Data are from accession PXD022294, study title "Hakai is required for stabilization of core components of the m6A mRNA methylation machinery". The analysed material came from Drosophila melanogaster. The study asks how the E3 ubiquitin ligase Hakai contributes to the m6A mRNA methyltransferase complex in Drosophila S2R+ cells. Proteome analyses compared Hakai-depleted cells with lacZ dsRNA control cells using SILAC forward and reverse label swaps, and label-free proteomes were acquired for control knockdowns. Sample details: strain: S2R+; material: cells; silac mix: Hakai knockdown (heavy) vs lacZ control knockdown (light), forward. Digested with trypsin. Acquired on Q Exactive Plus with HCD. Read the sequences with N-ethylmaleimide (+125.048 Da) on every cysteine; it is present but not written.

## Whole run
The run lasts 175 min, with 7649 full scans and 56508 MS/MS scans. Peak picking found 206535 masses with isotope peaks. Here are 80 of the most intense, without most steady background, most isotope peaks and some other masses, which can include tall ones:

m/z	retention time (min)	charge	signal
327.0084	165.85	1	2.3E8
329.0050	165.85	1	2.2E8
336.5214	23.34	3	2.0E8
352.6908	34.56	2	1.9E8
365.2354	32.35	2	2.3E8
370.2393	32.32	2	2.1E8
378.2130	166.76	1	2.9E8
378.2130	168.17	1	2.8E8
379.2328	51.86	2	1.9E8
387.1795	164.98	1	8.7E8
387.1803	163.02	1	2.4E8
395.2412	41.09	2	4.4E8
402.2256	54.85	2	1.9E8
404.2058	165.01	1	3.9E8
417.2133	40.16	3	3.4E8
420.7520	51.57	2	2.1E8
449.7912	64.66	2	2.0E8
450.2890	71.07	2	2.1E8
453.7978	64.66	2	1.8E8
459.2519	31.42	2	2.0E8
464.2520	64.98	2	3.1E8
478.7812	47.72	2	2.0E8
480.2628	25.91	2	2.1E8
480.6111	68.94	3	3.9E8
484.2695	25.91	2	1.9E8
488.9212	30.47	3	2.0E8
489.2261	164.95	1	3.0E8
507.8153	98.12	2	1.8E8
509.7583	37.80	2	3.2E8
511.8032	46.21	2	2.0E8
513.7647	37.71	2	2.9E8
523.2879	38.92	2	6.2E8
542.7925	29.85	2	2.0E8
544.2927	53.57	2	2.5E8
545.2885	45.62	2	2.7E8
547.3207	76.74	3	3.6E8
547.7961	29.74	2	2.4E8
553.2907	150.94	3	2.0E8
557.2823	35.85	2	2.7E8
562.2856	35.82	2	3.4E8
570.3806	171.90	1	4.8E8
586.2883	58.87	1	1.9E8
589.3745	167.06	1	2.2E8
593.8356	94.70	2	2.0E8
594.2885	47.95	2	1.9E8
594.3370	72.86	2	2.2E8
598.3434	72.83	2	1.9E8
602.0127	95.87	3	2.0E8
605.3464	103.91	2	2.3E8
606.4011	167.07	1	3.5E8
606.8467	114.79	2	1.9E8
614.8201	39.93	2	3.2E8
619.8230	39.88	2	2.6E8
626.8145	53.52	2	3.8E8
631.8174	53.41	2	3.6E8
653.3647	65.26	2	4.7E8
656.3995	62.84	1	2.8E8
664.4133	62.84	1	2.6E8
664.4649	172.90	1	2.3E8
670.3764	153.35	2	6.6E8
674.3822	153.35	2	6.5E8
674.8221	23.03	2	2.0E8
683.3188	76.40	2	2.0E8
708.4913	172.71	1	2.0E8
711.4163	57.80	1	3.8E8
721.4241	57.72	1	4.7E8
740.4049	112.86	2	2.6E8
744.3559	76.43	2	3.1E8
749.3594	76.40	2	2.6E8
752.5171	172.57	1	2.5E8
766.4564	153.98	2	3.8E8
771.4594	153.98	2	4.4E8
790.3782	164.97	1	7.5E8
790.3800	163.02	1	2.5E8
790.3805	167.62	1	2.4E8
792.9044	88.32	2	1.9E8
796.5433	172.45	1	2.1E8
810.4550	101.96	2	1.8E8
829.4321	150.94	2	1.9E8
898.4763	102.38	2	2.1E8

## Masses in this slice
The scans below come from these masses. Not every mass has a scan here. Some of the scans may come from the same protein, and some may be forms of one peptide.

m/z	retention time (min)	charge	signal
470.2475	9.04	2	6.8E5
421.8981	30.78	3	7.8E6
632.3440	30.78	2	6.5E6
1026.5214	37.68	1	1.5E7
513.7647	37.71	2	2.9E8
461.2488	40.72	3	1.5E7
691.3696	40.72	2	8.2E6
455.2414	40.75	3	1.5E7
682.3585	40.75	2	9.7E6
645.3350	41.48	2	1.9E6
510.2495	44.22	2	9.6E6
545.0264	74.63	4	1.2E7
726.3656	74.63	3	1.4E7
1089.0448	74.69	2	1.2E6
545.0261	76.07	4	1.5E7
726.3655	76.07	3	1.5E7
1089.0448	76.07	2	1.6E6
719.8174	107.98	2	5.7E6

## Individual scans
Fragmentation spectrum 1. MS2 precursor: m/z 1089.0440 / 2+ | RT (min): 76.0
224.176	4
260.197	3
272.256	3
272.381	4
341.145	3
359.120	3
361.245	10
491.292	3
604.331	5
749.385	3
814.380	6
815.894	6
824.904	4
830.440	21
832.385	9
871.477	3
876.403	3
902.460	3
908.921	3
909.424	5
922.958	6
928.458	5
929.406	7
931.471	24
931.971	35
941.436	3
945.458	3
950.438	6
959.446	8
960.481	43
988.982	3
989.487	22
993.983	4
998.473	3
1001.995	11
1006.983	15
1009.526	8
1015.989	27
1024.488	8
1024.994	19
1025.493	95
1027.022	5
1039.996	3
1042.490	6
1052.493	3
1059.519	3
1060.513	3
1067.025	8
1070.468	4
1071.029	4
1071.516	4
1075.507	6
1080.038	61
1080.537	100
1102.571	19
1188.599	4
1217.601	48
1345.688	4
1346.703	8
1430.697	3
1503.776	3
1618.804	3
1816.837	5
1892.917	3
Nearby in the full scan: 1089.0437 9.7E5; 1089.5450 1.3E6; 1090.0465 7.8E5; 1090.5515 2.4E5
Putative peptide: ISDSDRTTILDKCNETIK
Confidence: secure, 99%
Source protein: Heat shock 70 kDa protein cognate 4 (Hsc70-4, P11147)
Peak labels:
y2+	260.197
y3+	361.245
y5+	604.331
y6-H2O+	814.380
y13++	830.440
y6+	832.385
b8+	876.403
b15++	908.921
b15++ iso1	909.424
y15-NH3++	922.958
y15++	931.471
y15++ iso1	931.971
b16-H2O++	950.438
b16++	959.446
y7+	960.481
y16++	988.982
b9+	989.487
b17-H2O++	1006.983
b17++	1015.989
y8+	1075.507
precursor-H2O++	1080.038
precursor-NH3++	1080.537
b10+	1102.571
y9+	1188.599
b11+	1217.601
b12+	1345.688
y12+	1503.776
b15+	1816.837

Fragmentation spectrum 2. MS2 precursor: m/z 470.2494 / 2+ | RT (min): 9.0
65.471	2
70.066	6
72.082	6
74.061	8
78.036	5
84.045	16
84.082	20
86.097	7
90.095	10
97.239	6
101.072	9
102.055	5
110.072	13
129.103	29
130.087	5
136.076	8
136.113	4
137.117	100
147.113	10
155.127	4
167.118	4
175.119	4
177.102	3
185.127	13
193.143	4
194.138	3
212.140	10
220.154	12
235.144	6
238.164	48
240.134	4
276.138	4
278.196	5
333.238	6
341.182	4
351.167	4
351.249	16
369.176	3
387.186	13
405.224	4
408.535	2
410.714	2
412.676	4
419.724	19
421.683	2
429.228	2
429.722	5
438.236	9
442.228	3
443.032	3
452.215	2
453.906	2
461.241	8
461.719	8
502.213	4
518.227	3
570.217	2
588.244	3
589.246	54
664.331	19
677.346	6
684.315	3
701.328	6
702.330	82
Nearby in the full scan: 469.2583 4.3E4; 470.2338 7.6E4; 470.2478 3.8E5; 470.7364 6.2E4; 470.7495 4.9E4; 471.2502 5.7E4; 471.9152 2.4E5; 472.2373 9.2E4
Putative peptide: TK[+8.0142]ISDSDR[+10.0083]
Confidence: secure, 99%
Source protein: Heat shock 70 kDa protein cognate 4 (Hsc70-4, P11147)
Peak labels:
a1+	74.061
immonium L/I	86.097
y1-H2O+	167.118
y1+	185.127
b2-H2O+	220.154
b2+	238.164
b3-H2O+	333.238
b3+	351.249
y3-H2O+	369.176
y3+	387.186
y7-H2O++	410.714
y7++	419.724
precursor-H2O++	461.241
y4+	502.213
y5+	589.246
y6-H2O+	684.315
y6+	702.330

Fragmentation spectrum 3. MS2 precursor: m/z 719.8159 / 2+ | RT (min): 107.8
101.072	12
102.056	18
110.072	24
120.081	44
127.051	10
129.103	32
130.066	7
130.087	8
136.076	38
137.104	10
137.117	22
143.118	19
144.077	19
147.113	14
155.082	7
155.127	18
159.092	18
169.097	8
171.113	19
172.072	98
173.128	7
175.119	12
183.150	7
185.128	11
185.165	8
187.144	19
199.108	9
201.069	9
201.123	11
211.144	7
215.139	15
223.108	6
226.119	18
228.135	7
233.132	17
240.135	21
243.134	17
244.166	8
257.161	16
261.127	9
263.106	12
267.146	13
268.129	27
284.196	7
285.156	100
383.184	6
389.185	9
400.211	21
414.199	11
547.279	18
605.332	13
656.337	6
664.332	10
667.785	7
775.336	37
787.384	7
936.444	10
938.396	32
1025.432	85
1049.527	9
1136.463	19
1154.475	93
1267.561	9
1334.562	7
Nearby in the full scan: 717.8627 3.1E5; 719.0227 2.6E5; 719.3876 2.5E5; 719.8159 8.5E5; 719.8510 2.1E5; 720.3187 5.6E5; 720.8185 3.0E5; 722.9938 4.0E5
Putative peptide: NGLESYCFNMK[+8.0142]
Confidence: secure, 99%
Source protein: Heat shock 70 kDa protein cognate 4 (Hsc70-4, P11147)
Peak labels:
immonium E	102.056
immonium F	120.081
immonium Y	136.076
y1-H2O+	137.117
int GL-CO	143.118
a2+	144.077
y1+	155.127
int GL	171.113
b2+	172.072
int LE-CO	215.139
int LE	243.134
a3+	257.161
b3-H2O+	267.146
b3-NH3+	268.129
b3+	285.156
y3-NH3+	383.184
y3+	400.211
b4+	414.199
y4+	547.279
y5+	775.336
y6+	938.396
y7+	1025.432
y8-H2O+	1136.463
y8+	1154.475
y9+	1267.561

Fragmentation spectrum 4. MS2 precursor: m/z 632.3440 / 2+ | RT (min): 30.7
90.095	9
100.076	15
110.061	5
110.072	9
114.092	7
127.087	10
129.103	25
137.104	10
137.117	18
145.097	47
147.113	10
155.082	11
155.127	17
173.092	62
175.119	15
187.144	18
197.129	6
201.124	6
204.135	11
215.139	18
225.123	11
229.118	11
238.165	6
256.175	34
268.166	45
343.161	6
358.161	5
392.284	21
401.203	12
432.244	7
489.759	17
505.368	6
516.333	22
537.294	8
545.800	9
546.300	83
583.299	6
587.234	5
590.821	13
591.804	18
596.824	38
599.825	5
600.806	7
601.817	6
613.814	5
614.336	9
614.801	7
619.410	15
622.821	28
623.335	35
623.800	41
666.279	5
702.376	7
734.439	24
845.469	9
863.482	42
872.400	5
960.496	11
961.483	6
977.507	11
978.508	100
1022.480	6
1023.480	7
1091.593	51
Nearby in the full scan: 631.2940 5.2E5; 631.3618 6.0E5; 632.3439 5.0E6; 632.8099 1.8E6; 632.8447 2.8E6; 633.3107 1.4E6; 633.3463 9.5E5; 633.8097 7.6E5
Putative peptide: ATLDEDNLK[+8.0142]TK[+8.0142]
Confidence: secure, 99%
Source protein: Heat shock 70 kDa protein cognate 4 (Hsc70-4, P11147)
Peak labels:
y1-H2O+	137.117
a2+	145.097
b2-H2O+	155.082
y1+	155.127
b2+	173.092
int TL-CO	187.144
int TL-H2O	197.129
int LD-CO	201.124
int TL	215.139
int LD	229.118
y2-H2O+	238.165
y2+	256.175
b3-H2O+	268.166
int DNL	343.161
int LDE	358.161
y3+	392.284
b4+	401.203
y7++	432.244
y8++	489.759
y4+	505.368
y9-H2O++	537.294
y9++	546.300
y10++	596.824
y5+	619.410
precursor-H2O++	623.335
y6+	734.439
y7-H2O+	845.469
y7+	863.482
b8+	872.400
y8-H2O+	960.496
y8-NH3+	961.483
y8+	978.508
y9+	1091.593

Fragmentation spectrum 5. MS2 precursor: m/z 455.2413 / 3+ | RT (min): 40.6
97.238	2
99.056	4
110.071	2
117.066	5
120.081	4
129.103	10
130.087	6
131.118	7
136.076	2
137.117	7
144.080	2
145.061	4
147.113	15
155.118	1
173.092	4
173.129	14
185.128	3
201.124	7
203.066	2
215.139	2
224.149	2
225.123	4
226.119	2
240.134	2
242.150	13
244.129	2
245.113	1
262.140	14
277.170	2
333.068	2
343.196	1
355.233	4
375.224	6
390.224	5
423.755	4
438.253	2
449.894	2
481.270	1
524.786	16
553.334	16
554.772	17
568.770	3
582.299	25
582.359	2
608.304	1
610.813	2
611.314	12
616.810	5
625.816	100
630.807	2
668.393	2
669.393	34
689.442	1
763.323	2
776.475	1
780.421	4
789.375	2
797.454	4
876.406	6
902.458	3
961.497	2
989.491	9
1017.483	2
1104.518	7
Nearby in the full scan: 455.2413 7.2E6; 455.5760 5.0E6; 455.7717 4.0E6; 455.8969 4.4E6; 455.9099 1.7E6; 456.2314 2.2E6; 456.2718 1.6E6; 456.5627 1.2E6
Relative to scan 1, this peptide measures about 813.37 Da lighter. Recurring here: scan 1's b8+ and b9+. Shifted by that mass, divided by the ion's charge: scan 1's y7+ to 147.113 (y1+ here), y8+ to 262.140 (y2+ here), y9+ to 375.224 (y3+ here), y13++ to 423.755 (y7++ here), y15++ to 524.786 (y9++ here).
Putative peptide: ISDSDRTTILDK
Confidence: secure, 99%
Source protein: Heat shock 70 kDa protein cognate 4 (Hsc70-4, P11147)
Peak labels:
y1-H2O+	129.103
y1-NH3+	130.087
y1+	147.113
a2+	173.129
b2+	201.124
int SD	203.066
int TI	215.139
y2-H2O+	244.129
y2-NH3+	245.113
y2+	262.140
y3+	375.224
y7++	423.755
y8++	481.270
y9++	524.786
y10++	582.299
y11-H2O++	616.810
y11++	625.816
b8+	876.406
a9+	961.497
b9+	989.491

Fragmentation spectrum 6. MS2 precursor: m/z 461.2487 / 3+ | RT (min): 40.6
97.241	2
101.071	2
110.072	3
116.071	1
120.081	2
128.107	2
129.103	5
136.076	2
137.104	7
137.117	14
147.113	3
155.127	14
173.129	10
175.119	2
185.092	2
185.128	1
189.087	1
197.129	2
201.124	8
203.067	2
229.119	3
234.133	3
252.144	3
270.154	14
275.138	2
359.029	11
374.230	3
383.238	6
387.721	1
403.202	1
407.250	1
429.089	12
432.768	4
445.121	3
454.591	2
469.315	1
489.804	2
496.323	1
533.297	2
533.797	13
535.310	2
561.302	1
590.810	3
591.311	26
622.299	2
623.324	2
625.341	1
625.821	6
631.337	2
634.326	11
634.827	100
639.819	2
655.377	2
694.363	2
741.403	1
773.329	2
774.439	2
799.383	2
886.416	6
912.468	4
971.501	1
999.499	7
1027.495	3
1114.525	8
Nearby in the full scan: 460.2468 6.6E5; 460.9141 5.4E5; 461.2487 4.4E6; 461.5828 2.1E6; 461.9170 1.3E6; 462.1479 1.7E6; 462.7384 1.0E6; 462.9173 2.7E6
Relative to scan 5, the neutral mass is about 18.02 Da heavier. The peaks in common include scan 5's b2+. Shifted by that mass, divided by the ion's charge: scan 5's y7++ to 432.768, y9++ to 533.797, y10++ to 591.311, y11++ to 634.827.
Putative peptide: ISDSDR[+10.0083]TTILDK[+8.0142]
Confidence: secure, 99%
Source protein: Heat shock 70 kDa protein cognate 4 (Hsc70-4, P11147)
Peak labels:
y1-H2O+	137.117
y1+	155.127
a2+	173.129
b2+	201.124
int SD	203.067
int LD	229.119
y2-H2O+	252.144
y2+	270.154
y3+	383.238
y7++	432.768
y4+	496.323
y9++	533.797
y10++	591.311
y11-H2O++	625.821
y11++	634.827
b8+	886.416
a9+	971.501
b9+	999.499

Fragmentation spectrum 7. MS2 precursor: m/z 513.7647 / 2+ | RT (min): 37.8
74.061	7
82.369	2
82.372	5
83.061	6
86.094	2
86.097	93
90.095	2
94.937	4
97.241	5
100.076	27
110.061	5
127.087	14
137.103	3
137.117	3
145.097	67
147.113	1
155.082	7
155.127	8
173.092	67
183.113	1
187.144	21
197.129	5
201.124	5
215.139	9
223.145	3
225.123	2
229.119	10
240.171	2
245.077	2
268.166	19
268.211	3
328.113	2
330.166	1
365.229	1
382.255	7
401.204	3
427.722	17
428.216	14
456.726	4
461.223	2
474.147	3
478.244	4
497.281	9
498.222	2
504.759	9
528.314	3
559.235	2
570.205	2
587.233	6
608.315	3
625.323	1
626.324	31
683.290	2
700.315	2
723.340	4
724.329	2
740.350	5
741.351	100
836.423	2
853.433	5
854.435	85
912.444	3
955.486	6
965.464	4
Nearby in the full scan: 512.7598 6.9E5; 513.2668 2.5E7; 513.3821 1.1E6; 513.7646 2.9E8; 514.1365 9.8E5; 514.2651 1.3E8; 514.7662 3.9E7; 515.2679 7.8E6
Compared with scan 4, this peptide measures about 237.16 Da lighter. Recurring here: that scan's b2+, b4+ and y1+. Moved by the same mass: scan 4's y4+ to 268.211 (y2+ here), y5+ to 382.255 (y3+ here), y6+ to 497.281 (y4+ here), y7+ to 626.324 (y5+ here), y8+ to 741.351 (y6+ here).
Putative peptide: ATLDEDNLK[+8.0142]
Confidence: secure, 99%
Source protein: Heat shock 70 kDa protein cognate 4 (Hsc70-4, P11147)
Peak labels:
immonium T	74.061
immonium L/I	86.097
y1-H2O+	137.117
a2+	145.097
b2-H2O+	155.082
y1+	155.127
b2+	173.092
int TL-CO	187.144
int TL-H2O	197.129
int LD-CO	201.124
int TL	215.139
int LD	229.119
int DE	245.077
b3-H2O+	268.166
y2+	268.211
int TLD	330.166
y3-NH3+	365.229
y3+	382.255
b4+	401.204
y7++	427.722
int DEDN	474.147
y8++	478.244
y4+	497.281
precursor-H2O++	504.759
y5-H2O+	608.315
y5+	626.324
y6-H2O+	723.340
y6-NH3+	724.329
y6+	741.351
y7-H2O+	836.423
y7+	854.435
y8+	955.486

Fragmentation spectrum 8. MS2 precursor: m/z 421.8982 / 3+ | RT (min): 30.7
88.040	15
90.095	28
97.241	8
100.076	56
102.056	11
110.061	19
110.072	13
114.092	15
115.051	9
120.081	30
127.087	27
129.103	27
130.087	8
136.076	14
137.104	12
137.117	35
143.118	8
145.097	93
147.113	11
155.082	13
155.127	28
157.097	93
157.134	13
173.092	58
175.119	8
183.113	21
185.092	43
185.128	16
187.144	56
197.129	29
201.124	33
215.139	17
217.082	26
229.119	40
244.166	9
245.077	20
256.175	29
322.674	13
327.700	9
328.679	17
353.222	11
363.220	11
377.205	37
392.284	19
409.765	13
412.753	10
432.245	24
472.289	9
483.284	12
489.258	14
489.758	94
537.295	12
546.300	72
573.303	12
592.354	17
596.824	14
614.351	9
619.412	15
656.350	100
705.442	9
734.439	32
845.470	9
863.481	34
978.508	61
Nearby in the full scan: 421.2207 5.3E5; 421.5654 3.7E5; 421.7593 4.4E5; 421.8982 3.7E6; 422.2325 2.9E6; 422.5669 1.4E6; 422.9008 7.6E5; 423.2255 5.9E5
The same neutral mass as scan 4, in a different charge state and at about the same time. Shared peaks include that scan's y5+, y6+, y7+, y7++, y8+, y8++, y9++ and y10++.
Putative peptide: ATLDEDNLK[+8.0142]TK[+8.0142]
Confidence: secure, 99%
Source protein: Heat shock 70 kDa protein cognate 4 (Hsc70-4, P11147)
Peak labels:
immonium D	88.040
immonium E	102.056
y1-H2O+	137.117
a2+	145.097
b2-H2O+	155.082
y1+	155.127
b2+	173.092
y2+	256.175
y3+	392.284
y7++	432.245
y8++	489.758
y9-H2O++	537.295
y9++	546.300
y10++	596.824
y5+	619.412
y6+	734.439
y7-H2O+	845.470
y7+	863.481
y8+	978.508

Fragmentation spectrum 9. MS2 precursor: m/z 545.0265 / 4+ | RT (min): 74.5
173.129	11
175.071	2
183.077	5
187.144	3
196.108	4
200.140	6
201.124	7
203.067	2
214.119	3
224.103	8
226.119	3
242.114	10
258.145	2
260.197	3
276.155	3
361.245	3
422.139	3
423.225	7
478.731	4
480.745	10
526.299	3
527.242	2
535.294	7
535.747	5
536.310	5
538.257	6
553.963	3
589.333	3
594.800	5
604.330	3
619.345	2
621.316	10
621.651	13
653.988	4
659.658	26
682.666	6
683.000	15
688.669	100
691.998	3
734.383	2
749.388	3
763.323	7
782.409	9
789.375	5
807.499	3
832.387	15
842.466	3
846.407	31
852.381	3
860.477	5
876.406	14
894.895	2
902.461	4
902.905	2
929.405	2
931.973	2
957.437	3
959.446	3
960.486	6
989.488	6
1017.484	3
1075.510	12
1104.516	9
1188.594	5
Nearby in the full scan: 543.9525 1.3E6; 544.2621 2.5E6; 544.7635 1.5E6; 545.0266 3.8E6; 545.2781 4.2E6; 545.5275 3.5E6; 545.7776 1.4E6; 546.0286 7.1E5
Same neutral mass as scan 1, in a different charge state, but 2 min earlier. Recurring here: that scan's b16++, y2+, y3+, y5+, y6+, y7+, y8+ and y9+.
Putative peptide: ISDSDRTTILDKCNETIK
Confidence: secure, 99%
Source protein: Heat shock 70 kDa protein cognate 4 (Hsc70-4, P11147)
Peak labels:
a2+	173.129
int SD-CO	175.071
b2+	201.124
int SD	203.067
y2+	260.197
y3+	361.245
y7++	480.745
y8++	538.257
y13+++	553.963
y9++	594.800
y5+	604.330
y15+++	621.316
y15+++ iso1	621.651
y16+++	659.658
y17+++	688.669
y6+	832.387
b8+	876.406
b16++	959.446
y7+	960.486
b9+	989.488
y8+	1075.510
y9+	1188.594

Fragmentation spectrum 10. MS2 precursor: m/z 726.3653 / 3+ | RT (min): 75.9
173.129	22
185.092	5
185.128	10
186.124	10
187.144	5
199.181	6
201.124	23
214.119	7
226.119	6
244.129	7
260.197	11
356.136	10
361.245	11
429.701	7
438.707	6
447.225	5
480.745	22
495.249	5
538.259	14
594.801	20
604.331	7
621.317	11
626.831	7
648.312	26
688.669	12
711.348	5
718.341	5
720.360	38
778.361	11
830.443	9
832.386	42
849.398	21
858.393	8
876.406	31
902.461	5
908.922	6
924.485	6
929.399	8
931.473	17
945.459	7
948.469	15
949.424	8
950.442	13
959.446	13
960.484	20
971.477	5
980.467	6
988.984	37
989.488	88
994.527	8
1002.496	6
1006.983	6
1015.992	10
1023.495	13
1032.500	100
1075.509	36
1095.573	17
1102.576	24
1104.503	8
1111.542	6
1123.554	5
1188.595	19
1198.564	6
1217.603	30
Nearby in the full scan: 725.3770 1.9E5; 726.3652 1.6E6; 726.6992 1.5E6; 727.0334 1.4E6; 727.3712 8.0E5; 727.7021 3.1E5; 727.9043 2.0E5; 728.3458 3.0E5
Same neutral mass as scan 1, in a different charge state and at about the same time. Recurring here: that scan's y5+, y6+, y7+, y8+, y9+, y13++, y15++ and y16++.
Putative peptide: ISDSDRTTILDKCNETIK
Confidence: secure, 99%
Source protein: Heat shock 70 kDa protein cognate 4 (Hsc70-4, P11147)
Peak labels:
a2+	173.129
b2+	201.124
int DK	244.129
y2+	260.197
y3+	361.245
b8-H2O++	429.701
b8++	438.707
y7++	480.745
b9++	495.249
y8++	538.259
y9++	594.801
y5+	604.331
y15+++	621.317
y17+++	688.669
precursor-H2O+++	720.360
y13++	830.443
y6+	832.386
b8-H2O+	858.393
b8+	876.406
b15++	908.922
y15++	931.473
b16-H2O++	950.442
b16++	959.446
y7+	960.484
b9-H2O+	971.477
y16-NH3++	980.467
y16++	988.984
b9+	989.488
b17-H2O++	1006.983
b17++	1015.992
y17-H2O++	1023.495
y17++	1032.500
y8+	1075.509
b10+	1102.576
y9+	1188.595
b11+	1217.603

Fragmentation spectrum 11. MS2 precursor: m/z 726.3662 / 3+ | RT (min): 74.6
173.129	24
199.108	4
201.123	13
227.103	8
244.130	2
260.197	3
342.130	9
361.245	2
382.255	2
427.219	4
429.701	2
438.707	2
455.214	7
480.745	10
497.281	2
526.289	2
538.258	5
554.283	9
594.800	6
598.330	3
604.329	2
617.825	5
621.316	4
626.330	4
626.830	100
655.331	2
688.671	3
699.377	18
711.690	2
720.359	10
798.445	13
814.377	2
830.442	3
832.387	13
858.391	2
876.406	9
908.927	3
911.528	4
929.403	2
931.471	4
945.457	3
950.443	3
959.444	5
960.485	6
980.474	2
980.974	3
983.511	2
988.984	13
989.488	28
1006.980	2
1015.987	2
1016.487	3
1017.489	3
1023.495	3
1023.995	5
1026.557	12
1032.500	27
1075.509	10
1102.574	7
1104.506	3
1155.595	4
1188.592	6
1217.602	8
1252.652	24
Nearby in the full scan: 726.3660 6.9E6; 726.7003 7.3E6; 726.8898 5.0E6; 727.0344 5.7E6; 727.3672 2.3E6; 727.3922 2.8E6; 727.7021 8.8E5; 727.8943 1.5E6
The same neutral mass as scan 9, at another charge and at about the same time. The peaks in common include that scan's y7+, y7++, y8+, y8++, y9+, y9++, y15+++ and y17+++.
Putative peptide: ISDSDRTTILDKCNETIK
Confidence: secure, 99%
Source protein: Heat shock 70 kDa protein cognate 4 (Hsc70-4, P11147)
Peak labels:
a2+	173.129
b2+	201.123
int DK	244.130
y2+	260.197
y3+	361.245
b8-H2O++	429.701
b8++	438.707
y7++	480.745
y8++	538.258
y9++	594.800
y5+	604.329
y15+++	621.316
y17+++	688.671
precursor-H2O+++	720.359
y6-H2O+	814.377
y13++	830.442
y6+	832.387
b8-H2O+	858.391
b8+	876.406
b15++	908.927
y15++	931.471
b16-H2O++	950.443
b16++	959.444
y7+	960.485
y16-NH3++	980.474
y16-NH3++ iso1	980.974
y16++	988.984
b9+	989.488
b17-H2O++	1006.980
b17++	1015.987
b17++ iso1	1016.487
y17-H2O++	1023.495
y17-NH3++	1023.995
y17++	1032.500
y8+	1075.509
b10+	1102.574
y9+	1188.592
b11+	1217.602

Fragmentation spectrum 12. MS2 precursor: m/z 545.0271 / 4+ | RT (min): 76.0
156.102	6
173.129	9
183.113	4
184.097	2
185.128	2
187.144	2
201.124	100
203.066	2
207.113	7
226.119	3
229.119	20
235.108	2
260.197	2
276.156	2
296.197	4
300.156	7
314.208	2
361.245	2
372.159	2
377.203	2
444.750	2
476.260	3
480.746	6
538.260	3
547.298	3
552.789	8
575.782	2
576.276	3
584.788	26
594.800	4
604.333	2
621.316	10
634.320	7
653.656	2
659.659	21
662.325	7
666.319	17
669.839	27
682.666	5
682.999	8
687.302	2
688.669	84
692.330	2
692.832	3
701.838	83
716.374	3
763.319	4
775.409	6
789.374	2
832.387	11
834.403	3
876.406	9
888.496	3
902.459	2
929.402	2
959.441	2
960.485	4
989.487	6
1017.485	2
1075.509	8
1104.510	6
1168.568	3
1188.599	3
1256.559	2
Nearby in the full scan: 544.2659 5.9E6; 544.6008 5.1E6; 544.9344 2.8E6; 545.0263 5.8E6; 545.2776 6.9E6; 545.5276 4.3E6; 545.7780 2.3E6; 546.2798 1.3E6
The same precursor as scan 9. Recurring here: that scan's y7++, y8+, y8++, y9+, y9++, y15+++, y16+++ and y17+++.
Putative peptide: ISDSDRTTILDKCNETIK
Confidence: secure, 99%
Source protein: Heat shock 70 kDa protein cognate 4 (Hsc70-4, P11147)
Peak labels:
a2+	173.129
b2-H2O+	183.113
b2+	201.124
int SD	203.066
y2+	260.197
y3+	361.245
y7++	480.746
y8++	538.260
y9++	594.800
y5+	604.333
y15+++	621.316
y16+++	659.659
y17+++	688.669
y6+	832.387
b8+	876.406
b16++	959.441
y7+	960.485
b9+	989.487
y8+	1075.509
y9+	1188.599
Another precursor seems to contribute: DIAYPLRDYM[+15.9949]TEK (3+, m/z 544.27): b2+ 229.119, y2+ 276.156, b3+ 300.156, y3+ 377.203, y5+ 687.302, y9+ 1168.568

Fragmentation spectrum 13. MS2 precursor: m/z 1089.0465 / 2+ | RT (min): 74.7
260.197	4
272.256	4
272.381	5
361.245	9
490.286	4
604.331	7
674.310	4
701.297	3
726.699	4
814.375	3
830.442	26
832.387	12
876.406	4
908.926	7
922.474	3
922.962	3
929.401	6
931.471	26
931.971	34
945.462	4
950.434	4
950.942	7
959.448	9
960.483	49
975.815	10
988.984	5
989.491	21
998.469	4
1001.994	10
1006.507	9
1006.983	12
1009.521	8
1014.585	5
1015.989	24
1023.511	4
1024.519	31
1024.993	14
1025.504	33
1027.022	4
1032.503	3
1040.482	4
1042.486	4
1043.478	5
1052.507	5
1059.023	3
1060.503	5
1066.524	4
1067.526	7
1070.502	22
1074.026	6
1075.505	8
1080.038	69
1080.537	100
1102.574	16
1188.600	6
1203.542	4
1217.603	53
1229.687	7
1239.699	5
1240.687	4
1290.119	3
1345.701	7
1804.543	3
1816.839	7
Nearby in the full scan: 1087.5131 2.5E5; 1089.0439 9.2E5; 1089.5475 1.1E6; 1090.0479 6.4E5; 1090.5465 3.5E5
The same neutral mass as scan 12, in a different charge state. Shared peaks include that scan's b16++, y2+, y3+, y5+, y6+, y7+, y8+ and y9+.
Putative peptide: ISDSDRTTILDKCNETIK
Confidence: secure, 99%
Source protein: Heat shock 70 kDa protein cognate 4 (Hsc70-4, P11147)
Peak labels:
y2+	260.197
y3+	361.245
y4+	490.286
y5+	604.331
b6+	674.310
y6-H2O+	814.375
y13++	830.442
y6+	832.387
b8+	876.406
b15++	908.926
y15-H2O++	922.474
y15-NH3++	922.962
y15++	931.471
y15++ iso1	931.971
b16-H2O++	950.434
b16-NH3++	950.942
b16++	959.448
y7+	960.483
y16++	988.984
b9+	989.491
b17-H2O++	1006.983
b17++	1015.989
y17++	1032.503
y8+	1075.505
precursor-H2O++	1080.038
precursor-NH3++	1080.537
b10+	1102.574
y9+	1188.600
b11+	1217.603
b12+	1345.701
b15+	1816.839

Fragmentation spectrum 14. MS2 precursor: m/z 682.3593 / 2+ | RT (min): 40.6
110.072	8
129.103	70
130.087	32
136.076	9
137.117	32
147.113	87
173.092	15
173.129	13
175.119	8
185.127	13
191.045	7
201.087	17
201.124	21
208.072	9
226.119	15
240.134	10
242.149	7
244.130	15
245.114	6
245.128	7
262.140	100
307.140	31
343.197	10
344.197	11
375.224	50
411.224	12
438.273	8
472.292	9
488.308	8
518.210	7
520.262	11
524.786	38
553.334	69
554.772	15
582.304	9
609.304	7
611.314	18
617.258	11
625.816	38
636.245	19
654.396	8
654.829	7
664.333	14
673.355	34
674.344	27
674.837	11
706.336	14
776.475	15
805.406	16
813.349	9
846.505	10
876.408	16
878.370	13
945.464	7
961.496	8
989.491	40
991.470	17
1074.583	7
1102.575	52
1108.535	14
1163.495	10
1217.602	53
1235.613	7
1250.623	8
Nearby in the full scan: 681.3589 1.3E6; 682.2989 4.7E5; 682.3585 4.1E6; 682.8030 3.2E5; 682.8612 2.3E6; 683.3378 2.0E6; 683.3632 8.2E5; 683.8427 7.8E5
Same neutral mass as scan 5, at another charge and at about the same time. Shared peaks include scan 5's b8+, b9+, y1+, y2+, y3+, y9++, y10++ and y11++.
Putative peptide: ISDSDRTTILDK
Confidence: secure, 99%
Source protein: Heat shock 70 kDa protein cognate 4 (Hsc70-4, P11147)
Peak labels:
y1-H2O+	129.103
y1-NH3+	130.087
y1+	147.113
a2+	173.129
b2+	201.124
y2-H2O+	244.130
y2-NH3+	245.114
y2+	262.140
y3+	375.224
int RTTI	472.292
y4+	488.308
b5+	518.210
y9++	524.786
y10++	582.304
b11++	609.304
y11++	625.816
precursor-H2O++	673.355
y7+	846.505
b8+	876.408
a9+	961.496
b9+	989.491
a10+	1074.583
b10+	1102.575
b11+	1217.602
y11+	1250.623

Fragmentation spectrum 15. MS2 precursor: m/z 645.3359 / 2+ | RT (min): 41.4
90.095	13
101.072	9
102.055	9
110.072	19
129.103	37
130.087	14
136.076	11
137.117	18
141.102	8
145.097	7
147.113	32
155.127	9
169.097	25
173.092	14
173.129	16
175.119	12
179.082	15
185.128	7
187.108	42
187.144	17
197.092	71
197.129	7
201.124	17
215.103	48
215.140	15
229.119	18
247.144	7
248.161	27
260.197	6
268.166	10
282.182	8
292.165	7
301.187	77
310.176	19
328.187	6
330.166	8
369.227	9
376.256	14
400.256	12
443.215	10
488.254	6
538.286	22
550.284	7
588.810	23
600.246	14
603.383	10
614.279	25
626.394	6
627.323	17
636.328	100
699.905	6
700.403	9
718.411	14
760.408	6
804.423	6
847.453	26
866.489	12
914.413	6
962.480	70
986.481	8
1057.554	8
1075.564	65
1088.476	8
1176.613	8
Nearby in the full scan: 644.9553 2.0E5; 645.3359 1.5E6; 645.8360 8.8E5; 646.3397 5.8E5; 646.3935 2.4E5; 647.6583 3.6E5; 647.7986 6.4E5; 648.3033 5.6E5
Putative peptide: [+42.0106]-ATLDEDNLKTK
Confidence: favoured, 80%
Source protein: Heat shock 70 kDa protein cognate 4 (Hsc70-4, P11147), if the peptide is right
Peak labels:
immonium E	102.055
y1-H2O+	129.103
y1-NH3+	130.087
y1+	147.113
a2+	187.108
int TL-CO	187.144
b2-H2O+	197.092
int TL-H2O	197.129
int LD-CO	201.124
b2+	215.103
int TL	215.140
int LD	229.119
y2+	248.161
b3-H2O+	310.176
b3+	328.187
int TLD	330.166
y3+	376.256
b4+	443.215
y9++	538.286
y10++	588.810
y5+	603.383
precursor-H2O++	636.328
y6-H2O+	700.403
y6+	718.411
y7+	847.453
b8+	914.413
y8+	962.480
y9-H2O+	1057.554
y9+	1075.564
y10+	1176.613

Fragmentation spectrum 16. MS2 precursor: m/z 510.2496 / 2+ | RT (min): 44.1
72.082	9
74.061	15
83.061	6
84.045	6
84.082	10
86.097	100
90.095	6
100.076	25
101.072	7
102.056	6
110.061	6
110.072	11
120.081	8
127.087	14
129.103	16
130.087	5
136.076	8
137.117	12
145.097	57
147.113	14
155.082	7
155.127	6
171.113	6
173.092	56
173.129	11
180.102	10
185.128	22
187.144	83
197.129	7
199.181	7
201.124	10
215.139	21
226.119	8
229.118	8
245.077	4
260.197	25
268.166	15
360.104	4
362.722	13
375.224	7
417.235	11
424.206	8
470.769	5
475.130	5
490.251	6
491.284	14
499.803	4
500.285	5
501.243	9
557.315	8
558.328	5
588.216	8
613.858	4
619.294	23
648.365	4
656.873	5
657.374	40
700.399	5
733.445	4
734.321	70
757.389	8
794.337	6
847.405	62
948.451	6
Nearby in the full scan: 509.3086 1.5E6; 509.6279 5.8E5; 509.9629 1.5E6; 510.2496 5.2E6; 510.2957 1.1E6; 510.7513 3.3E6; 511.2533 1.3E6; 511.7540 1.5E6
Relative to scan 7, this peptide measures about 7.03 Da lighter. Recurring here: scan 7's b2+. Shifted by that mass: scan 7's y3+ to 375.224, y4+ to 490.251, y5+ to 619.294, y6+ to 734.321, y7+ to 847.405.
Putative peptide: ATLDEDN[+0.9840]LK
Confidence: secure, 99%
Source protein: Heat shock 70 kDa protein cognate 4 (Hsc70-4, P11147)
Peak labels:
immonium T	74.061
immonium E-H2O	84.045
immonium K-NH3	84.082
immonium L/I	86.097
immonium E	102.056
y1-H2O+	129.103
y1-NH3+	130.087
a2+	145.097
y1+	147.113
b2-H2O+	155.082
b2+	173.092
int TL-CO	187.144
int TL-H2O	197.129
int LD-CO	201.124
int TL	215.139
int LD	229.118
int DE	245.077
y2+	260.197
b3-H2O+	268.166
int DED	360.104
y3+	375.224
y7++	424.206
int DEDN[+0.9840]	475.130
y4+	490.251
precursor-H2O++	501.243
y5+	619.294
y6+	734.321
y7+	847.405
y8+	948.451

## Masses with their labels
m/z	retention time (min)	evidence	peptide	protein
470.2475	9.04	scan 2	TK[+8.0142]ISDSDR[+10.0083]	Hsc70-4
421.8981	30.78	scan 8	ATLDEDNLK[+8.0142]TK[+8.0142]	Hsc70-4
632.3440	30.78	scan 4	ATLDEDNLK[+8.0142]TK[+8.0142]	Hsc70-4
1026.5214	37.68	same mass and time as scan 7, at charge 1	ATLDEDNLK[+8.0142]	Hsc70-4
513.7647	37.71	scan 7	ATLDEDNLK[+8.0142]	Hsc70-4
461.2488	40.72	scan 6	ISDSDR[+10.0083]TTILDK[+8.0142]	Hsc70-4
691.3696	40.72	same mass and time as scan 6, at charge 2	ISDSDR[+10.0083]TTILDK[+8.0142]	Hsc70-4
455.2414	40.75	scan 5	ISDSDRTTILDK	Hsc70-4
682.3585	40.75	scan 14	ISDSDRTTILDK	Hsc70-4
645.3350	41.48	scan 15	[+42.0106]-ATLDEDNLKTK (uncertain)	Hsc70-4, if the peptide is right
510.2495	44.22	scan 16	ATLDEDN[+0.9840]LK	Hsc70-4
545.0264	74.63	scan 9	ISDSDRTTILDKCNETIK	Hsc70-4
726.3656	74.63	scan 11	ISDSDRTTILDKCNETIK	Hsc70-4
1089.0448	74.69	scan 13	ISDSDRTTILDKCNETIK	Hsc70-4
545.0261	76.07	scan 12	ISDSDRTTILDKCNETIK	Hsc70-4
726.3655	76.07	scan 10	ISDSDRTTILDKCNETIK	Hsc70-4
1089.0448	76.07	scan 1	ISDSDRTTILDKCNETIK	Hsc70-4
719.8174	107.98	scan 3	NGLESYCFNMK[+8.0142]	Hsc70-4

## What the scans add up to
- Scans 1, 2, 3, 4, 5, 6, 7, 8, 9, 10, 11, 12, 13, 14 and 16: 6 peptides of Heat shock 70 kDa protein cognate 4 (Hsc70-4, P11147). These scans cover residues 540-579 of its 651 residues. Scan 15 may belong here too.